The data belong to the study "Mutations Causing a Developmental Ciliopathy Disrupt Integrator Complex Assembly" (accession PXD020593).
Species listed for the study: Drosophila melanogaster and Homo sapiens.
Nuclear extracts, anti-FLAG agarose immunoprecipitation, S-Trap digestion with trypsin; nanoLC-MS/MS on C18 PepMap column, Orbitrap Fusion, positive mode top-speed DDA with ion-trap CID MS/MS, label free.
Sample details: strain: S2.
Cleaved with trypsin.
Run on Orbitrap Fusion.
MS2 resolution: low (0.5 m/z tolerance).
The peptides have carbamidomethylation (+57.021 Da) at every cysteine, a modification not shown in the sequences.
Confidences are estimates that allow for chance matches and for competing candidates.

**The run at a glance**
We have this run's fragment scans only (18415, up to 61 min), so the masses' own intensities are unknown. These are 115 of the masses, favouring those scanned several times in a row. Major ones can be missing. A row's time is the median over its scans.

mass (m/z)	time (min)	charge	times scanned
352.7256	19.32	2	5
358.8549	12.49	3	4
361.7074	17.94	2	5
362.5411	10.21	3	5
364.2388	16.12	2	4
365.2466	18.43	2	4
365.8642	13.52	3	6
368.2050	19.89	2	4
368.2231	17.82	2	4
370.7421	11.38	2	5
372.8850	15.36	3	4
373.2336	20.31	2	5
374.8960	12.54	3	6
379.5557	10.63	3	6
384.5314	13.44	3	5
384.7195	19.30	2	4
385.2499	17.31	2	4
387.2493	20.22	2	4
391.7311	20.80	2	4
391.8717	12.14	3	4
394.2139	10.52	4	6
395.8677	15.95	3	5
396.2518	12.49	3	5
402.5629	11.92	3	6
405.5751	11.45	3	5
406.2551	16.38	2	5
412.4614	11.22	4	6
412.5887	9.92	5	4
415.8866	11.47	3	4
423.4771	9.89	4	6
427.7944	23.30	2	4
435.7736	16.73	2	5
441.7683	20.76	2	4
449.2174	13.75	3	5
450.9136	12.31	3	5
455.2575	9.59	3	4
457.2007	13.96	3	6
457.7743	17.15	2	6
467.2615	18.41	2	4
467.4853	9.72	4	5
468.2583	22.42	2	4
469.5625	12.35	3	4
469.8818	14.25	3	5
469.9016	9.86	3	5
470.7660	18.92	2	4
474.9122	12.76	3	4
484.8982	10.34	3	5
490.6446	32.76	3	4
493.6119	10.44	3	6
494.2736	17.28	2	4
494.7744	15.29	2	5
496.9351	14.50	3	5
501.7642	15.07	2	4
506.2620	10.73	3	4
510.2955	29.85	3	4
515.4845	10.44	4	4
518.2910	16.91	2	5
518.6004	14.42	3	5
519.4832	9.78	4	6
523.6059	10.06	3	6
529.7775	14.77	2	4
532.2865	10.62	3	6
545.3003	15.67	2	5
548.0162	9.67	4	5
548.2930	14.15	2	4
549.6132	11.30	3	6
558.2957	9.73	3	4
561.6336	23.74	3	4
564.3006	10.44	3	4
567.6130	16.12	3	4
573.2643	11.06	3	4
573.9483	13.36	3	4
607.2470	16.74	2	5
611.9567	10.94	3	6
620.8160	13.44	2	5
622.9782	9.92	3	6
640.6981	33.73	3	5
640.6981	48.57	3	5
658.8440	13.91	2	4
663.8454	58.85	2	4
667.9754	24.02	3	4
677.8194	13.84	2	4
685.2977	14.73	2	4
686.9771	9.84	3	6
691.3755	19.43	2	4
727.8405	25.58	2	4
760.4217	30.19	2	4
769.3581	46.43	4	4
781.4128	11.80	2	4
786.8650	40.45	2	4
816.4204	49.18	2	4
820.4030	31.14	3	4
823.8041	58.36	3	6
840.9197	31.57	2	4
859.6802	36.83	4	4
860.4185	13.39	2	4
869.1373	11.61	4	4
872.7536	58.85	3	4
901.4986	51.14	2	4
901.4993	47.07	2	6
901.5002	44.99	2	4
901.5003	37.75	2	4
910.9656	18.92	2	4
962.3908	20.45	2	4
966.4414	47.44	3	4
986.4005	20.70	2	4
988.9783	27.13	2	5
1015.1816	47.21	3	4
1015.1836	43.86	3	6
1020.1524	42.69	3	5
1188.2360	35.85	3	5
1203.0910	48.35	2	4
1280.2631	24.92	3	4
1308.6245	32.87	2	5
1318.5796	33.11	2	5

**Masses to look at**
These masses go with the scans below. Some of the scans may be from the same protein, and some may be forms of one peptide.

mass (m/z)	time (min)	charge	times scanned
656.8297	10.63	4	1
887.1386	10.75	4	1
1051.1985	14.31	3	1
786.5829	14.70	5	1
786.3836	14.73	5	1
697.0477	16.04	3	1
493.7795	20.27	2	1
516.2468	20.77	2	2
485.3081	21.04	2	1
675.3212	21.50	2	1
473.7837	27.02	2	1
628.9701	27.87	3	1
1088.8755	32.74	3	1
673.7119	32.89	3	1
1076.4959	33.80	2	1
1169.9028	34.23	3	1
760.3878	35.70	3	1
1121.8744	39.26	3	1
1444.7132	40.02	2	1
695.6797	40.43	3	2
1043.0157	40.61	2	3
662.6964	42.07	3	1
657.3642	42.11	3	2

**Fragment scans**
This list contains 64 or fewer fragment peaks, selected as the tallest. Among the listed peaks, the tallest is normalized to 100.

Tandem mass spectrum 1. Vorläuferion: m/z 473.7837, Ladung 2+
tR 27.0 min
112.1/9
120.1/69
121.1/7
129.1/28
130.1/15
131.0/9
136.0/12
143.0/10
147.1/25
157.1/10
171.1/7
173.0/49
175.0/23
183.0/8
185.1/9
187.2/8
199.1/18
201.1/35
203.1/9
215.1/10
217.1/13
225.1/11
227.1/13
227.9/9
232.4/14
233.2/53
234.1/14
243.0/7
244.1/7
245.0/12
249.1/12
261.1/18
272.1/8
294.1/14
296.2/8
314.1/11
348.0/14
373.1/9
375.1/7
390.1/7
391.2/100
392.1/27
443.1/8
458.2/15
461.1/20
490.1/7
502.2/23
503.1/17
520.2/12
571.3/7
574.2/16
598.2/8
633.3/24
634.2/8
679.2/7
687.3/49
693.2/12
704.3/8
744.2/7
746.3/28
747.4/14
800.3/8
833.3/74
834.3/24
Ion assignments: 147.1: y1 +K, 294.1: y2 +F, 391.2: y3 +P, 520.2: y4 +E, 633.3: y5 +L, 746.3: y6 +L, 833.3: y7 +S, 201.1: b2 +IS, 314.1: b3 +L, 800.3: b7, 129.1: y1-H2O, 373.1: y3-H2O, 502.2: y4-H2O, 183.0: b2-H2O, 296.2: b3-H2O, 173.0: a2, 120.1: imm. F, 392.1: y3 M+1, 634.2: y5 M+1, 747.4: y6 M+1, 834.3: y7 M+1
Plausible peptides:
#1 ISLLEPFK [near certain, 99%]
From: Rho GTPase-activating protein Graf (Graf, X2JDY8)

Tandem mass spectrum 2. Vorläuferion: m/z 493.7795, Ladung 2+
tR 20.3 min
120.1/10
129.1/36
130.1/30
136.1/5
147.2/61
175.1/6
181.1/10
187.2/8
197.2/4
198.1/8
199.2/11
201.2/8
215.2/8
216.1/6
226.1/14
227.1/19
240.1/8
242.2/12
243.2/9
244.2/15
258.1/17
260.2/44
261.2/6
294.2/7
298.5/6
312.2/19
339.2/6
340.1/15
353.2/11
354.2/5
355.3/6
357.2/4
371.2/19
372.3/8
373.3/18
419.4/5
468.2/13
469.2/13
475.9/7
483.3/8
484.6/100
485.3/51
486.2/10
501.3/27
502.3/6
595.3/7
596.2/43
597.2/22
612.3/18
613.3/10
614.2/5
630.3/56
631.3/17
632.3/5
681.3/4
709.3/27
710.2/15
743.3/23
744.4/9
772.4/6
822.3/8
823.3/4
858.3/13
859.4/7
Ion assignments: 147.2: y1 +K, 260.2: y2 +L, 373.3: y3 +I, 501.3: y4 +Q, 630.3: y5 +E, 743.3: y6 +I, 858.3: y7 +D, 244.2: b2 +QD, 357.2: b3 +I, 129.1: y1-H2O, 242.2: y2-H2O, 355.3: y3-H2O, 483.3: y4-H2O, 612.3: y5-H2O, 226.1: b2-H2O, 227.1: b2-NH3, 339.2: b3-H2O, 340.1: b3-NH3, 468.2: b4-H2O, 596.2: b5-H2O, 709.3: b6-H2O, 484.6: prec-H2O++, 502.3: y4 M+1, 597.2: b5-H2O M+1, 631.3: y5 M+1, 710.2: b6-H2O M+1, 744.4: y6 M+1, 859.4: y7 M+1
Plausible peptides:
#1 QDIEQILK [near certain, 99%]
From: Activator 1 subunit 5 (RfC3, Q9VKW3)

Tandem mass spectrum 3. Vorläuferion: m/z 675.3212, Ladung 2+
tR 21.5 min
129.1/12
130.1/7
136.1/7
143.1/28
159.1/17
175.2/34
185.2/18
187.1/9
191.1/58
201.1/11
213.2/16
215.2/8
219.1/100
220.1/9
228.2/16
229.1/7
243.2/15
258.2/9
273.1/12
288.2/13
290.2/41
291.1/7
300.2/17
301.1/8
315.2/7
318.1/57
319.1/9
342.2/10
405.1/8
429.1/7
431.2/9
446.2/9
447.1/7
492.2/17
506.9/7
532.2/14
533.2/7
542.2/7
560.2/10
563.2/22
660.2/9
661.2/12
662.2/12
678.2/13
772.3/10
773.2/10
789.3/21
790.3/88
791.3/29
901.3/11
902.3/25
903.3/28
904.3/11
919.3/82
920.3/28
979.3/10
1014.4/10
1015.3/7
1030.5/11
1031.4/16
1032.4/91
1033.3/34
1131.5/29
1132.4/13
Ion assignments: 175.2: y1 +R, 405.1: y3 +DD, 492.2: y4 +S, 563.2: y5 +A, 790.3: y7 +LN, 919.3: y8 +E, 1032.4: y9 +L, 1131.5: y10 +V, 219.1: b2 +SM, 318.1: b3 +V, 431.2: b4 +L, 560.2: b5 +E, 273.1: y2-NH3, 660.2: y6-NH3, 772.3: y7-H2O, 773.2: y7-NH3, 901.3: y8-H2O, 902.3: y8-NH3, 1014.4: y9-H2O, 201.1: b2-H2O, 300.2: b3-H2O, 542.2: b5-H2O, 191.1: a2, 532.2: a5, 290.2: y2 or a3, 791.3: y7 M+1, 920.3: y8 M+1, 1015.3: y9-H2O M+1, 1033.3: y9 M+1, 1132.4: y10 M+1
Plausible peptides:
#1 SMVLELNASDDR [near certain, 99%]
From: Activator 1 subunit 5 (RfC3, Q9VKW3)

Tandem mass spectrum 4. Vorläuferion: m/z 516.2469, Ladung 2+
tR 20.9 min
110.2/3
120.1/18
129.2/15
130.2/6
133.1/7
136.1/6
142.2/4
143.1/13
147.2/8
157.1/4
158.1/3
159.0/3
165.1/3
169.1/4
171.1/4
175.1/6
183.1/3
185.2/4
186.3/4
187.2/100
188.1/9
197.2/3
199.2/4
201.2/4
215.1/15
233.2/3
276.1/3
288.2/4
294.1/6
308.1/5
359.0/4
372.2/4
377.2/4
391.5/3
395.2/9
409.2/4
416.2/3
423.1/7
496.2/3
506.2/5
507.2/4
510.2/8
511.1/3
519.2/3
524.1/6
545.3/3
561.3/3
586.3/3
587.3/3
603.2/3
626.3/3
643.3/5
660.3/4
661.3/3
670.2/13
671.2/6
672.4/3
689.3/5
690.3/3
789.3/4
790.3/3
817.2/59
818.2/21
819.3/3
Ion assignments: 147.2: y1 +K, 294.1: y2 +F, 395.2: y3 +T, 510.2: y4 +D, 670.2: y5 +C, 817.2: y6 +F, 215.1: b2 +TI, 129.2: y1-H2O, 377.2: y3-H2O, 197.2: b2-H2O, 187.2: a2, 120.1: imm. F, 511.1: y4 M+1, 671.2: y5 M+1, 818.2: y6 M+1
Plausible peptides:
#1 TIFCDTFK [near certain, 99%]
From: Activator 1 subunit 5 (RfC3, Q9VKW3)

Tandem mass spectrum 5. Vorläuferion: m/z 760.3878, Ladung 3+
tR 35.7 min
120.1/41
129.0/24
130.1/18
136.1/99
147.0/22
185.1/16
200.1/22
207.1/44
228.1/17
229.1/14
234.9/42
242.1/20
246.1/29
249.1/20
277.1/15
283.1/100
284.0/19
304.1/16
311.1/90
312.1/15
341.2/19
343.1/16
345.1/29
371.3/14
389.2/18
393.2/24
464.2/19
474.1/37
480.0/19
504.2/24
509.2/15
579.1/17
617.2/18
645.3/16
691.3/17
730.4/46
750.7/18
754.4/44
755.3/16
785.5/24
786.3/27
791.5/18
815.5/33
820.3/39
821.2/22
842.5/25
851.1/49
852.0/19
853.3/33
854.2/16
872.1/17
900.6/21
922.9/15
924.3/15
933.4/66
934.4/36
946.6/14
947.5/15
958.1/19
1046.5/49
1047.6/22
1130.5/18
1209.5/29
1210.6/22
Ion assignments: 389.2: y3 +ITR, 504.2: y4 +D, 617.2: y5 +I, 754.4: y6 +H, 853.3: y7 +V, 1130.5: y9 +NY, 730.4: y12++ +TVE, 851.1: y14++ +LQ, 900.6: y15++ +V, 234.9: b2 +AY, 480.0: b4 +MN, 579.1: b5 +V, 820.3: b7 +LQ, 207.1: a2, 136.1: imm. Y, 755.3: y6 M+1, 821.2: b7 M+1, 854.2: y7 M+1
Plausible peptides:
#1 AYMNVLQTVENYVHIDITR [near certain, 99%]
From: Membrane-associated protein Hem (Hem, P55162)

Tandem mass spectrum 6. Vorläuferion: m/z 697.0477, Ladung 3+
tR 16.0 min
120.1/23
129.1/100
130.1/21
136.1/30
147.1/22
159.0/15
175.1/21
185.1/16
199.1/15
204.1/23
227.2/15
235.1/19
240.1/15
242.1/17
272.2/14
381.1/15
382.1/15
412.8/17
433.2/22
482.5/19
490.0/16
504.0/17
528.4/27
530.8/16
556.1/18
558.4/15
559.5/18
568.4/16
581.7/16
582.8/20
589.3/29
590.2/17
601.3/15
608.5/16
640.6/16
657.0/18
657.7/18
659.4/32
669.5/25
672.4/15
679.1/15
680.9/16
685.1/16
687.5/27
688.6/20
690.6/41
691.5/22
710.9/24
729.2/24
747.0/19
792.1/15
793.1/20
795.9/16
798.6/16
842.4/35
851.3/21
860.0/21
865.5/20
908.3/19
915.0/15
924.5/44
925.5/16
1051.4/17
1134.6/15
Ion assignments: 147.1: y1 +K, 204.1: y2 +G, 589.3: y5 +KQE, 865.5: y7 +LY, 433.2: y7++, 1051.4: y9 +GE, 710.9: y12++ +LQQ, 795.9: y14++ +GI, 860.0: y15++ +Q, 924.5: y16++ +E, 659.4: y17+++ +K, 242.1: b2 +IK, 129.1: y1-H2O, 528.4: a5, 669.5: b6 or b12++, 136.1: imm. Y
Plausible peptides:
#1 IKEQGILQQGELYKQEGK [near certain, 99%]
From: 26S proteasome non-ATPase regulatory subunit 11 (Rpn6, Q7KLV9)

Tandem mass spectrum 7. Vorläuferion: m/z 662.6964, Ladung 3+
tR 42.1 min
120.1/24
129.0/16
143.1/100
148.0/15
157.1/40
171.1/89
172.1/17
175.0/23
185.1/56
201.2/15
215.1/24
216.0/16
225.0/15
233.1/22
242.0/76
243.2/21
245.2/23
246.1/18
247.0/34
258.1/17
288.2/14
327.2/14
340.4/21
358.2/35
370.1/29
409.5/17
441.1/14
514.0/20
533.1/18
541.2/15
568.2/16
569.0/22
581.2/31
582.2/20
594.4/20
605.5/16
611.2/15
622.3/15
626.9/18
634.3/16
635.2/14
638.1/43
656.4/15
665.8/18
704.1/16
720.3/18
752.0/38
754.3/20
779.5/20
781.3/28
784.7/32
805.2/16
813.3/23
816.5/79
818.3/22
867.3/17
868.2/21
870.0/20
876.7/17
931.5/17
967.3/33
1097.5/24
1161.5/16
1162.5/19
Ion assignments: 175.0: y1 +R, 568.2: y4 +FVM[Oxidation], 818.3: y6 +HL, 931.5: y7 +L, 1161.5: y9 +TE, 581.2: y9++, 638.1: y10++ +I, 752.0: y12++ +DI, 816.5: y13++ +E, 171.1: b2 +GL, 242.0: b3 +A, 157.1: y1-H2O, 143.1: a2, 120.1: imm. F
Plausible peptides:
#1 GLALEDIITELHLFVM[Oxidation]R [near certain, 99%]
From: Activator 1 subunit 5 (RfC3, Q9VKW3)

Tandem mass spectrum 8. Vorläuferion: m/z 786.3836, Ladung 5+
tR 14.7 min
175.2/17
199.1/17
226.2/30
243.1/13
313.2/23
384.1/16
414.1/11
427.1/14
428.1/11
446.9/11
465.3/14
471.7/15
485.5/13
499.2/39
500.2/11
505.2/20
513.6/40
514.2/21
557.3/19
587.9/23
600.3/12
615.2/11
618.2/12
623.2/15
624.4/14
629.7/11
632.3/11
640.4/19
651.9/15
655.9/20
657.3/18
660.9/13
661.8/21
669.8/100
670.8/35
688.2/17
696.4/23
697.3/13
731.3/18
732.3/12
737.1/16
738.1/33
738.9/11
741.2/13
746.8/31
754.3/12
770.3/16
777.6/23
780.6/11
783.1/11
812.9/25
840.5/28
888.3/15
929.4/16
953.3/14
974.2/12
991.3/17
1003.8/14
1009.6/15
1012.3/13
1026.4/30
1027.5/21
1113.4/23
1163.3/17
Ion assignments: 175.2: y1 +R, 731.3: y6, 929.4: y8 +PT, 465.3: y8++, 1026.4: y9 +P, 513.6: y9++, 1113.4: y10 +S, 669.8: y12++ +PQ, 1012.3: y18++, 780.6: y21+++ +TSQ, 812.9: y22+++ +P, 974.2: y27+++, 243.1: b2 +QN, 632.3: b13++, 696.4: b14++ +Q, 953.3: b19++, 1003.8: b20++ +T, 427.1: b4-NH3, 991.3: b10-NH3, 557.3: b5 or y10++, 746.8: b15++ or y20+++, 840.5: y15++ or y23-H2O+++, 1027.5: y9 M+1
Plausible peptides:
#1 QNNSIGGHVTPSAQTPTSQTNQNNIPQSPPTPQGHHR [near certain, 99%]
From: Protein enabled (ena, Q8T4F7)

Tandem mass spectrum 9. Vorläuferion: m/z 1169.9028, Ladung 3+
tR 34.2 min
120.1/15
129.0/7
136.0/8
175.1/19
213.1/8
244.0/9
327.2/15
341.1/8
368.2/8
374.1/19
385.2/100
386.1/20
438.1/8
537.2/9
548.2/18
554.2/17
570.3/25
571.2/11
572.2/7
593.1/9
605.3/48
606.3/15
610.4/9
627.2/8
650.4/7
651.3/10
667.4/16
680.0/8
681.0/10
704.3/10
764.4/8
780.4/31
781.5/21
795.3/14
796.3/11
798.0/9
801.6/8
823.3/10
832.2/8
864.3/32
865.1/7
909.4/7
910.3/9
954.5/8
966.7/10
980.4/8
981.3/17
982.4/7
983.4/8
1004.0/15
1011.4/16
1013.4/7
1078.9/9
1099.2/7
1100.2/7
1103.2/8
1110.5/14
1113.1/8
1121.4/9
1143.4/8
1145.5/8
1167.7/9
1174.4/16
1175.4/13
Ion assignments: 175.1: y1 +R, 385.2: y3 +PL, 548.2: y4 +Y, 605.3: y5 +G, 704.3: y6 +V, 864.3: y7 +C, 1011.4: y8 +M[Oxidation], 1174.4: y9 +Y, 341.1: b3 +KVL, 554.2: b5 +NV, 667.4: b6 +L, 795.3: b7 +Q, 983.4: b9 +ST, 832.2: b15++, 1167.7: b21++, 368.2: y3-NH3, 438.1: b4-NH3, 537.2: b5-NH3, 650.4: b6-NH3, 823.3: b15-H2O++, 120.1: imm. F, 136.0: imm. Y, 386.1: y3 M+1, 606.3: y5 M+1, 1175.4: y9 M+1
Plausible peptides:
#1 KVLNVLQSTVM[Oxidation]AFDTVNEDNVYM[Oxidation]CVGYPLR [near certain, 99%]
From: Activator 1 subunit 5 (RfC3, Q9VKW3)

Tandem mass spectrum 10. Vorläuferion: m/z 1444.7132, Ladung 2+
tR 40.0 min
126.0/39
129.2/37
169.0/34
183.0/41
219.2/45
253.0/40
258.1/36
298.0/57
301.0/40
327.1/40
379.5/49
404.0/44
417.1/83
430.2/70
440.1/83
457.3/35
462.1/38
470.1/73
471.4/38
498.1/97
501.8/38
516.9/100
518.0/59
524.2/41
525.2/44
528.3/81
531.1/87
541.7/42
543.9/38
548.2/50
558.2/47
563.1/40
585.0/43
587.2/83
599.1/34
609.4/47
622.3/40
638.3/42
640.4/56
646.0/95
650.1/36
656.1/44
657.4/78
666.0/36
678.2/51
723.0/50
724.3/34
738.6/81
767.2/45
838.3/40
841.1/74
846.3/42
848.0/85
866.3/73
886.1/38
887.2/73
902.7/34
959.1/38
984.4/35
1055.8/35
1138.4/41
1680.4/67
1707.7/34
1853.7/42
Ion assignments: 417.1: y3 +ELR, 531.1: y4 +N, 846.3: y7 +SDL, 902.7: y15++, 219.2: b2 +AF, 528.3: b5 +VPI, 841.1: b8 +SPE
Plausible peptides:
#1 AFVPISPEGWVPFNPQEFSDLNELR [very likely, 90%]
From: Membrane-associated protein Hem (Hem, P55162)

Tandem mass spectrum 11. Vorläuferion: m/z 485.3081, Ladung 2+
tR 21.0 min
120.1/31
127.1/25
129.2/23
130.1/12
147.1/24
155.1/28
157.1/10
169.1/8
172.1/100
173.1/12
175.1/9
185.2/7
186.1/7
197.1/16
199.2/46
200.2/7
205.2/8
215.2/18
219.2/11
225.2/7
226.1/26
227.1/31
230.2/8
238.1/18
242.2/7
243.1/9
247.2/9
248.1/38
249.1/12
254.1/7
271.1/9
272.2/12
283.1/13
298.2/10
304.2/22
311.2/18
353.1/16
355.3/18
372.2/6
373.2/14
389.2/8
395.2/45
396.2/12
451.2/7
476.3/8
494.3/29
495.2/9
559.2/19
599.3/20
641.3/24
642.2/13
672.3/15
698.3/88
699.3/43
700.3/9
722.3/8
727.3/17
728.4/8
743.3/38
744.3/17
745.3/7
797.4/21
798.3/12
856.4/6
Ion assignments: 147.1: y1 +K, 389.2: y3 +NQ, 559.2: y5 +GL, 672.3: y6 +L, 743.3: y7 +A, 856.4: y8 +L, 227.1: b2 +LL, 298.2: b3 +A, 451.2: b5-NH3, 199.2: a2, 476.3: prec-H2O++, 744.3: y7 M+1
Plausible peptides:
#1 LLALGLNQK [very likely, 90%]
From: Rho GTPase-activating protein Graf (Graf, X2JDY8)

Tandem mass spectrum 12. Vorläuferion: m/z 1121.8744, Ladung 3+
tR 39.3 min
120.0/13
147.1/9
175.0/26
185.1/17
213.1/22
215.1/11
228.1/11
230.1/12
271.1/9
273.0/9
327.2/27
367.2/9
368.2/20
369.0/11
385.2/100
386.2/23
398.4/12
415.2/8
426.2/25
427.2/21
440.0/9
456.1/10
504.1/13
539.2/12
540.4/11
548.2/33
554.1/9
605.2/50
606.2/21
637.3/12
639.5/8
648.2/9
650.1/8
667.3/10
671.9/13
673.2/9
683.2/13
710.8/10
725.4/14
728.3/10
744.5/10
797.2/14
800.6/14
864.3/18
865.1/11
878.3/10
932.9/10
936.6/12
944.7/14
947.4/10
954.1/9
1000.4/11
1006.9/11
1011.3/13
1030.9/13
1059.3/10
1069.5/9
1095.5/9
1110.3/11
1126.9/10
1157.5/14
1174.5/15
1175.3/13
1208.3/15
Compared with scan 9, this peptide measures about 144.09 Da lighter. Recurring here: scan 9's y1, y3, y4, y5, y7, y8 and y9.
Ion assignments: 175.0: y1 +R, 385.2: y3 +PL, 548.2: y4 +Y, 605.2: y5 +G, 864.3: y7 +CV, 1011.3: y8 +M[Oxidation], 1174.5: y9 +Y, 637.3: y10++ +V, 1030.9: y17++, 213.1: b2 +VL, 327.2: b3 +N, 426.2: b4 +V, 539.2: b5 +L, 667.3: b6 +Q, 367.2: y3-H2O, 368.2: y3-NH3, 185.1: a2, 1095.5: b20++ or y18-H2O++, 120.0: imm. F, 386.2: y3 M+1, 606.2: y5 M+1, 865.1: y7 M+1, 1175.3: y9 M+1
Plausible peptides:
#1 VLNVLQSTVMAFDTVNEDNVYM[Oxidation]CVGYPLR [near certain, 99%]
From: Activator 1 subunit 5 (RfC3, Q9VKW3)

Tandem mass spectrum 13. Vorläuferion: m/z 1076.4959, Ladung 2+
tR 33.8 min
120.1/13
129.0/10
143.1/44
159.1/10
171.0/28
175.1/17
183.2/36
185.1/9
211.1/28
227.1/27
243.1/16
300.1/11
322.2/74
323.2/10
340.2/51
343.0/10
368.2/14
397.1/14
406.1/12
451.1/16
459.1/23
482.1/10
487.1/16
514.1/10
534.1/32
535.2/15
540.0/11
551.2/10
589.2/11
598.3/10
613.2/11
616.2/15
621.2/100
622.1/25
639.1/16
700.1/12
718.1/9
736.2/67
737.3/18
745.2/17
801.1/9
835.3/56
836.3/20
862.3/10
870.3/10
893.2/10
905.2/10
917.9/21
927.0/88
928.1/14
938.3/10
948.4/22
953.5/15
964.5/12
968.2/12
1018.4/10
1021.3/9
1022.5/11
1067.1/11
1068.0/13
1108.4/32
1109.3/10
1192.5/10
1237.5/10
Ion assignments: 175.1: y1 +R, 322.2: y2 +F, 534.1: y4 +PD, 621.2: y5 +S, 736.2: y6 +D, 835.3: y7 +V, 948.4: y8 +I, 1108.4: y9 +C, 1237.5: y10 +E, 927.0: y15++, 171.0: b2 +GL, 300.1: b3 +E, 397.1: b4 +P, 639.1: b6 +LE, 143.1: a2, 482.1: a5, 120.1: imm. F, 535.2: y4 M+1, 622.1: y5 M+1, 737.3: y6 M+1, 836.3: y7 M+1, 1109.3: y9 M+1
Plausible peptides:
#1 GLEPLEFEECIVDSPDFR [near certain, 99%]
From: Rho GTPase-activating protein Graf (Graf, X2JDY8)

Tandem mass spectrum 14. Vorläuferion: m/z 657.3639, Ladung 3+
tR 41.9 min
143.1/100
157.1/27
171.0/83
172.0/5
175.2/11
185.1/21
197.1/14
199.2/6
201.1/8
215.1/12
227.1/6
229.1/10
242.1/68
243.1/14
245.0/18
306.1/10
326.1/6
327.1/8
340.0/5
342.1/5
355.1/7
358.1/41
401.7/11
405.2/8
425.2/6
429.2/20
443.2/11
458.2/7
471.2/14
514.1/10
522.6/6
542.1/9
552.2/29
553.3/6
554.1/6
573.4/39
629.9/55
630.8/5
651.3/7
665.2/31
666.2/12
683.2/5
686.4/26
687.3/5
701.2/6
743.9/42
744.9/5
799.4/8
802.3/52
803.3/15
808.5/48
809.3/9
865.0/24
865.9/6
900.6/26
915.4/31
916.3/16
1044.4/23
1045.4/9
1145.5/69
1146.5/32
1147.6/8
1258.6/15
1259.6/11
Against scan 7, the neutral mass is about 16.00 Da lighter. Recurring here: scan 7's b2, b3 and y1. Moved by the same mass, divided by the ion's charge: scan 7's y4 to 552.2, y6 to 802.3, y7 to 915.4, y9 to 1145.5, y9++ to 573.4.
Ion assignments: 175.2: y1 +R, 306.1: y2 +M, 405.2: y3 +V, 552.2: y4 +F, 665.2: y5 +L, 802.3: y6 +H, 401.7: y6++, 915.4: y7 +L, 1044.4: y8 +E, 522.6: y8++, 1145.5: y9 +T, 573.4: y9++, 1258.6: y10 +I, 629.9: y10++, 686.4: y11++ +I, 743.9: y12++ +D, 808.5: y13++ +E, 865.0: y14++ +L, 900.6: y15++ +A, 171.0: b2 +GL, 242.1: b3 +A, 355.1: b4 +L, 157.1: y1-H2O, 799.4: y13-H2O++, 143.1: a2, 327.1: a4, 651.3: prec-H2O+++, 553.3: y4 M+1, 666.2: y5 M+1, 803.3: y6 M+1, 916.3: y7 M+1, 1045.4: y8 M+1, 1146.5: y9 M+1, 1259.6: y10 M+1
Plausible peptides:
#1 GLALEDIITELHLFVMR [near certain, 99%]
From: Activator 1 subunit 5 (RfC3, Q9VKW3)

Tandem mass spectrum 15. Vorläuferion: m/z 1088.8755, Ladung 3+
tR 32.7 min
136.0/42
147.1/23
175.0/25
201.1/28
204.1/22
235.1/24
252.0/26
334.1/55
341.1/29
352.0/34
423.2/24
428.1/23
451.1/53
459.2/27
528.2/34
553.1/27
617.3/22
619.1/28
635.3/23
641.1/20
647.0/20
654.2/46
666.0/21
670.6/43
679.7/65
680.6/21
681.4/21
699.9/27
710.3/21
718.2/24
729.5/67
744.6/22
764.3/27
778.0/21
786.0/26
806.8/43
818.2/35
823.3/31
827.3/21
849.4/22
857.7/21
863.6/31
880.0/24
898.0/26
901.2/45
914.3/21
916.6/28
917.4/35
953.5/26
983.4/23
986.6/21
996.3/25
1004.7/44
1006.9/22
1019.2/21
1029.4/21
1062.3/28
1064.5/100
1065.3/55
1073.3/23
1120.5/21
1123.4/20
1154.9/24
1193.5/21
Ion assignments: 175.0: y1 +R, 553.1: y4 +FAC, 654.2: y5 +T, 1064.5: y9, 1193.5: y10 +E, 451.1: b9++, 1029.4: b10 +E, 679.7: b13++ +EEA, 729.5: b14++ +V, 786.0: b15++ +I, 898.0: b17-H2O++, 1065.3: y9 M+1
Plausible peptides:
#1 LAQTGSVDKEEEAVIIEMQEPVTLTFACR [likely, 80%]
#2 another sequence or form [long shot, 20%]
From: Proliferating cell nuclear antigen (PCNA, P17917), if the peptide is right

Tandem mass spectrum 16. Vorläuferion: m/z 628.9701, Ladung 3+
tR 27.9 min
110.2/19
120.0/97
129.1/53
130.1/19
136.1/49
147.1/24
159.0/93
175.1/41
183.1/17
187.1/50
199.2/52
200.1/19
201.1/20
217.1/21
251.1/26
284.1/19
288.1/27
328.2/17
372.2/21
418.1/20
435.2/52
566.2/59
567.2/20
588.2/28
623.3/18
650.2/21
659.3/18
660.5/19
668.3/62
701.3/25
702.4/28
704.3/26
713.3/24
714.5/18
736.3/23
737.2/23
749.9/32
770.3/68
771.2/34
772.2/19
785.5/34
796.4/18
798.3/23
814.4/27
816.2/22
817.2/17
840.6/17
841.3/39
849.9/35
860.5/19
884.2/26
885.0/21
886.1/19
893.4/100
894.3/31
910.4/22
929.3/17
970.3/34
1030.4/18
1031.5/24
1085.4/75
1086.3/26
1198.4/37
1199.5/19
Ion assignments: 175.1: y1 +R, 288.1: y2 +I, 435.2: y3 +F, 566.2: y4 +M, 713.3: y5 +F, 770.3: y6 +G, 841.3: y7 +A, 970.3: y8 +E, 1085.4: y9 +D, 1198.4: y10 +L, 668.3: y11++ +H, 749.9: y12++ +Y, 785.5: y13++ +A, 849.9: y14++ +E, 893.4: y15++ +S, 187.1: b2 +VS, 660.5: b12++, 418.1: y3-NH3, 159.0: a2, 659.3: y11-H2O++ or a6, 110.2: imm. H, 120.0: imm. F, 136.1: imm. Y, 567.2: y4 M+1, 771.2: y6 M+1, 1086.3: y9 M+1, 1199.5: y10 M+1
Plausible peptides:
#1 VSEAYHLDEAGFMFIR [near certain, 99%]
From: Rho GTPase-activating protein Graf (Graf, X2JDY8)

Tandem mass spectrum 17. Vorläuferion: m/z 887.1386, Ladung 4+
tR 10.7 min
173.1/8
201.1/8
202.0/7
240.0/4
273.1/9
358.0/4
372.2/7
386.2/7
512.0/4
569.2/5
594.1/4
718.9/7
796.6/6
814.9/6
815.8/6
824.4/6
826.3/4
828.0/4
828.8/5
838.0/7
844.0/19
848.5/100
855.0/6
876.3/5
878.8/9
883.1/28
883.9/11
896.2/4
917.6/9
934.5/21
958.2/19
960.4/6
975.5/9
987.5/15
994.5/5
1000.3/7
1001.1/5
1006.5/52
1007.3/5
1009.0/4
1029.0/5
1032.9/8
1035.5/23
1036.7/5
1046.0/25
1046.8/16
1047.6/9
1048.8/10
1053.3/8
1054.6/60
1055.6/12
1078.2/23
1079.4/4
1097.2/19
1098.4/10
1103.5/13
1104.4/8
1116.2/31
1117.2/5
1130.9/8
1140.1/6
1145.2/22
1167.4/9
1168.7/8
Ion assignments: 372.2: y6++, 824.4: y16++, 960.4: y20++, 1046.0: y22++ +GN, 1103.5: y23++ +N[Deamidated], 1167.4: y25++ +GA, 934.5: y30+++, 958.2: y31+++ +A, 987.5: y32+++ +S, 1006.5: y33+++ +G, 1035.5: y34+++ +S, 1054.6: y35+++ +G, 1097.2: y37+++ +GA, 1116.2: y38+++ +G, 1145.2: y39+++ +S, 201.1: b2 +LS, 569.2: b8-H2O, 848.5: b21-H2O++, 173.1: a2
Plausible peptides:
#1 LSGGAGSGSAGSGHEGAN[Deamidated]GNSGGAGSNTTNSGGESPRPMR [long shot, 35%]
#2 another sequence or form [likely, 65%]
From: Protein enabled (ena, Q8T4F7), if the peptide is right

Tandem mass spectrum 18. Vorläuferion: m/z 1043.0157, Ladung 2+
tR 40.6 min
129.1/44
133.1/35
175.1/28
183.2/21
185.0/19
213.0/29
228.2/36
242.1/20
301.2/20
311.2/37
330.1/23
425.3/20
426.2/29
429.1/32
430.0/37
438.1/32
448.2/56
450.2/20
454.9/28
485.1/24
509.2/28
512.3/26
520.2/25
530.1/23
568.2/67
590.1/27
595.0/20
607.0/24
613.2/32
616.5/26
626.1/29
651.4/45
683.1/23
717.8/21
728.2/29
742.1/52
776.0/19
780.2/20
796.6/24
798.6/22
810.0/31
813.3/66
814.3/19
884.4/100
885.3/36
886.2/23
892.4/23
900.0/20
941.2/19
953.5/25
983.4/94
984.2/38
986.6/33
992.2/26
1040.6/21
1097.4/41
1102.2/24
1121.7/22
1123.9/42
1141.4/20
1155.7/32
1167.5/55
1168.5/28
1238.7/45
Ion assignments: 175.1: y1 +R, 448.2: y3 +IC, 595.0: y4 +F, 742.1: y5 +F, 813.3: y6 +A, 884.4: y7 +A, 983.4: y8 +V, 1167.5: y10 +AL, 1238.7: y11 +A, 1102.2: b11, 728.2: b7-H2O, 590.1: a6, 430.0: b4-H2O or y3-H2O, 814.3: y6 M+1, 885.3: y7 M+1, 984.2: y8 M+1, 1168.5: y10 M+1
Plausible peptides:
#1 GCTEVAQTAALVAAFFICR [near certain, 99%]
From: Activator 1 subunit 5 (RfC3, Q9VKW3)

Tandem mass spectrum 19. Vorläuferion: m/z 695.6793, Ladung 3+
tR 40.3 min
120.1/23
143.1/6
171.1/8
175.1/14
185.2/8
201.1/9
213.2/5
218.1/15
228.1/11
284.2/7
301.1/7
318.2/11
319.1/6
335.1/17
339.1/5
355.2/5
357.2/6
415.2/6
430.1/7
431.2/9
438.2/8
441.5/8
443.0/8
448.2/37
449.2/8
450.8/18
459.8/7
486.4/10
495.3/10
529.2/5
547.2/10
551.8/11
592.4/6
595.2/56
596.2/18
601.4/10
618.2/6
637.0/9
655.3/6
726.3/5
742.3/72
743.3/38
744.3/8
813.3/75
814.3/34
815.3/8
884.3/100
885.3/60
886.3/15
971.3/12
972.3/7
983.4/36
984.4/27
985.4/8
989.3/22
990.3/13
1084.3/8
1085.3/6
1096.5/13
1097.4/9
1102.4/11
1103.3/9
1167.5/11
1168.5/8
The same neutral mass as scan 18, in a different charge state and at about the same time. Recurring here: that scan's y1, y3, y4, y5, y6, y7, y8 and y10.
Ion assignments: 175.1: y1 +R, 335.1: y2 +C, 448.2: y3 +I, 595.2: y4 +F, 742.3: y5 +F, 813.3: y6 +A, 884.3: y7 +A, 983.4: y8 +V, 1096.5: y9 +L, 1167.5: y10 +A, 218.1: b2 +GC, 547.2: b5 +TEV, 618.2: b6 +A, 459.8: b9++ +QTA, 989.3: b10 +A, 495.3: b10++, 1102.4: b11 +L, 551.8: b11++, 601.4: b12++ +V, 637.0: b13++ +A, 301.1: b3-H2O, 529.2: b5-H2O, 450.8: b9-H2O++, 971.3: b10-H2O, 486.4: b10-H2O++, 1084.3: b11-H2O, 592.4: b12-H2O++, 120.1: imm. F, 449.2: y3 M+1, 596.2: y4 M+1, 743.3: y5 M+1, 814.3: y6 M+1, 885.3: y7 M+1, 984.4: y8 M+1, 990.3: b10 M+1, 1085.3: b11-H2O M+1, 1097.4: y9 M+1, 1103.3: b11 M+1, 1168.5: y10 M+1
Plausible peptides:
#1 GCTEVAQTAALVAAFFICR [near certain, 99%]
From: Activator 1 subunit 5 (RfC3, Q9VKW3)

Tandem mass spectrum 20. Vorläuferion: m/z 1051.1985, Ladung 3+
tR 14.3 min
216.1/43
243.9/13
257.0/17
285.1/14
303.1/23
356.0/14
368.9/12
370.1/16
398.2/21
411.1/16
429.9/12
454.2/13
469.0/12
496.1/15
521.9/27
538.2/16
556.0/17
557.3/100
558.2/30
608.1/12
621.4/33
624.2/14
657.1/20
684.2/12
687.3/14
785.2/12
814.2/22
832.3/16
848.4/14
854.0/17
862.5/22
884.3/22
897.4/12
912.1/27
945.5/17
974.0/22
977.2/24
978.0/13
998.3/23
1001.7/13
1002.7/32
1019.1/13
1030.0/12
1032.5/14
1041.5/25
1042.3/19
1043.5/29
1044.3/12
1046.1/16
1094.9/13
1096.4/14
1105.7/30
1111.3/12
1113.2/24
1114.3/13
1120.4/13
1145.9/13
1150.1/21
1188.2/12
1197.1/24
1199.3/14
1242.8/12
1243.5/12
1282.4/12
Ion assignments: 557.3: y5, 884.3: y9, 521.9: y11++ +GT, 621.4: y14++ +GAA, 657.1: y15++ +A, 785.2: y17++ +QQ, 977.2: y20++ +QQQ, 1041.5: y21++ +Q, 216.1: b2 +SQ, 303.1: b3 +S, 687.3: b7, 285.1: b3-H2O, 398.2: b4-H2O, 558.2: y5 M+1
Plausible peptides:
#1 SQSLSALQQQQQQQQQAGAAGTAAGQPANKK [very likely, 90%]
From: Putative transcription factor capicua (cic, Q9U1H0)

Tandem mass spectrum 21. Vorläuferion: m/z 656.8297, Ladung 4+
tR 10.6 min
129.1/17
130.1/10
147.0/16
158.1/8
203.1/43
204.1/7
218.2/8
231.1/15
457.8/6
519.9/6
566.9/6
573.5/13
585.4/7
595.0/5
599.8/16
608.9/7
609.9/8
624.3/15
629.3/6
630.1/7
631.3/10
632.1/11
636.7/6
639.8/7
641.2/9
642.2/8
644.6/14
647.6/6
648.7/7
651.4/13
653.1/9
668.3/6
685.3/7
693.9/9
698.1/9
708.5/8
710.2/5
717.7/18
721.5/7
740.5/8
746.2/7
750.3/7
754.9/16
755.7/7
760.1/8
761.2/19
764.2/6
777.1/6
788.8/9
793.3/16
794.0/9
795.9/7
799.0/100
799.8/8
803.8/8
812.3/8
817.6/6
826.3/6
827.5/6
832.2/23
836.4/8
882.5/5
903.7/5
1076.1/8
Ion assignments: none made
Plausible peptides: not identified

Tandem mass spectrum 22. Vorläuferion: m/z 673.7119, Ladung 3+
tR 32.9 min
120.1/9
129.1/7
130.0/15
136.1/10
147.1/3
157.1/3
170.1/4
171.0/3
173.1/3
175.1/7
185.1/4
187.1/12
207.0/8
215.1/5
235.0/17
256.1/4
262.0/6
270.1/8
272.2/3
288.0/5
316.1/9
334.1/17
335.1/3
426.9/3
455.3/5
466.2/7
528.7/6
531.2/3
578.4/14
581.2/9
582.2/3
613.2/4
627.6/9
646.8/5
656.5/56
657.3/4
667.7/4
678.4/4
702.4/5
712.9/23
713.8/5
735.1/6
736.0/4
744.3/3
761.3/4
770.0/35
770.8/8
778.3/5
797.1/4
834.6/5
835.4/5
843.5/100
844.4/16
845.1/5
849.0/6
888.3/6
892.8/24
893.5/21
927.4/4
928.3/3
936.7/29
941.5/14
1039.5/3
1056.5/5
Ion assignments: 175.1: y1 +R, 272.2: y2 +P, 1056.5: y9, 528.7: y9++, 578.4: y10++ +V, 656.5: y12++ +GV, 712.9: y13++ +L, 770.0: y14++ +N, 843.5: y15++ +F, 936.7: y17++ +SV, 235.0: b2 +M[Oxidation]S, 334.1: b3 +V, 157.1: y1-H2O, 316.1: b3-H2O, 207.0: a2, 120.1: imm. F
Plausible peptides:
#1 M[Oxidation]SVFNLGVVFGPTLLRPR [near certain, 99%]
From: Rho GTPase-activating protein Graf (Graf, X2JDY8)

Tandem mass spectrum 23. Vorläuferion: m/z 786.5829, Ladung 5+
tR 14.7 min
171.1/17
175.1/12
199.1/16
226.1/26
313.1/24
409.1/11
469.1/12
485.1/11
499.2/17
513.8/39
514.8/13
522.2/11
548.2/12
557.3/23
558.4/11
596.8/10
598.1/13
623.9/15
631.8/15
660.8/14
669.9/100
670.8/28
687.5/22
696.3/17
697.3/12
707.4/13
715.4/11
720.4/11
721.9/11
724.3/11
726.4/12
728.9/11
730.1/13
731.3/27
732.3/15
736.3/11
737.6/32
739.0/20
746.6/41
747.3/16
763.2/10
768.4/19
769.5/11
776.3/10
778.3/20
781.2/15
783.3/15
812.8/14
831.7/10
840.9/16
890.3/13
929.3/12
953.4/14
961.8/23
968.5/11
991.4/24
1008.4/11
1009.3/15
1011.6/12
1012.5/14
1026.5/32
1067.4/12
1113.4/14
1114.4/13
Ion assignments: 175.1: y1 +R, 731.3: y6, 929.3: y8 +PT, 1026.5: y9 +P, 513.8: y9++, 1113.4: y10 +S, 669.9: y12++ +PQ, 1012.5: y18++, 557.3: b5, 1008.4: b10, 596.8: b12++ +PS, 696.3: b14++ +AQ, 953.4: b19++, 226.1: b2-NH3, 991.4: b10-NH3, 746.6: y20+++ or b15++, 558.4: b5 M+1, 732.3: y6 M+1
Plausible peptides:
#1 QNNSIGGHVTPSAQTPTSQTNQNNIPQSPPTPQGHHR at M+1 [toss-up, 55%]
#2 QNNSIGGHVTPSAQTPTSQTNQN[Deamidated]NIPQSPPTPQGHHR [long shot, 20%]
#3 QNNSIGGHVTPSAQTPTSQTNQNN[Deamidated]IPQSPPTPQGHHR [long shot, 10%]
#4 another sequence or form [long shot, 15%]
Deamidation and a 13C precursor both add about 1 Da.
From: Protein enabled (ena, Q8T4F7)

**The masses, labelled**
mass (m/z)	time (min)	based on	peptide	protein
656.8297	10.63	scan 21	not assigned	-
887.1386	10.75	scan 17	LSGGAGSGSAGSGHEGAN[Deamidated]GNSGGAGSNTTNSGGESPRPMR (only a guess)	ena, if the peptide is right
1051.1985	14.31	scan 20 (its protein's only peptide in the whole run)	SQSLSALQQQQQQQQQAGAAGTAAGQPANKK	cic (rests on one peptide)
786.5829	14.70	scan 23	QNNSIGGHVTPSAQTPTSQTNQNNIPQSPPTPQGHHR at M+1 (uncertain)	ena
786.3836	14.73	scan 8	QNNSIGGHVTPSAQTPTSQTNQNNIPQSPPTPQGHHR	ena
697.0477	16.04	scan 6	IKEQGILQQGELYKQEGK	Rpn6
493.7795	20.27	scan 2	QDIEQILK	RfC3
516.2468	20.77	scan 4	TIFCDTFK	RfC3
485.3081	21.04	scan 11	LLALGLNQK	Graf
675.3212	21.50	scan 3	SMVLELNASDDR	RfC3
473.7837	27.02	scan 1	ISLLEPFK	Graf
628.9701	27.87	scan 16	VSEAYHLDEAGFMFIR	Graf
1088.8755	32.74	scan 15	LAQTGSVDKEEEAVIIEMQEPVTLTFACR (uncertain)	PCNA, if the peptide is right
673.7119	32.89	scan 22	M[Oxidation]SVFNLGVVFGPTLLRPR	Graf
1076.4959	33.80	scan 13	GLEPLEFEECIVDSPDFR	Graf
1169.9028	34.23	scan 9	KVLNVLQSTVM[Oxidation]AFDTVNEDNVYM[Oxidation]CVGYPLR	RfC3
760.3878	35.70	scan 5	AYMNVLQTVENYVHIDITR	Hem
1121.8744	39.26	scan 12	VLNVLQSTVMAFDTVNEDNVYM[Oxidation]CVGYPLR	RfC3
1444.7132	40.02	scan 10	AFVPISPEGWVPFNPQEFSDLNELR	Hem
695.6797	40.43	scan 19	GCTEVAQTAALVAAFFICR	RfC3
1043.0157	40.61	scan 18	GCTEVAQTAALVAAFFICR	RfC3
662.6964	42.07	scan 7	GLALEDIITELHLFVM[Oxidation]R	RfC3
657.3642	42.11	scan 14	GLALEDIITELHLFVMR	RfC3

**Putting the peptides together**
- Scans 1, 11, 13, 16 and 22: 5 peptides of Rho GTPase-activating protein Graf (Graf, X2JDY8). These scans cover residues 10-27, 289-296, 398-413, 442-450 and 544-561 of its 1025 residues.
- Scans 2, 3, 4, 7, 9, 12, 14, 18 and 19: 7 peptides of Activator 1 subunit 5 (RfC3, Q9VKW3). These scans cover residues 76-87, 104-111, 206-243, 266-282 and 307-325 of its 332 residues.
- Scans 5 and 10: 2 peptides of Membrane-associated protein Hem (Hem, P55162). These scans cover residues 745-763 and 813-837 of its 1126 residues.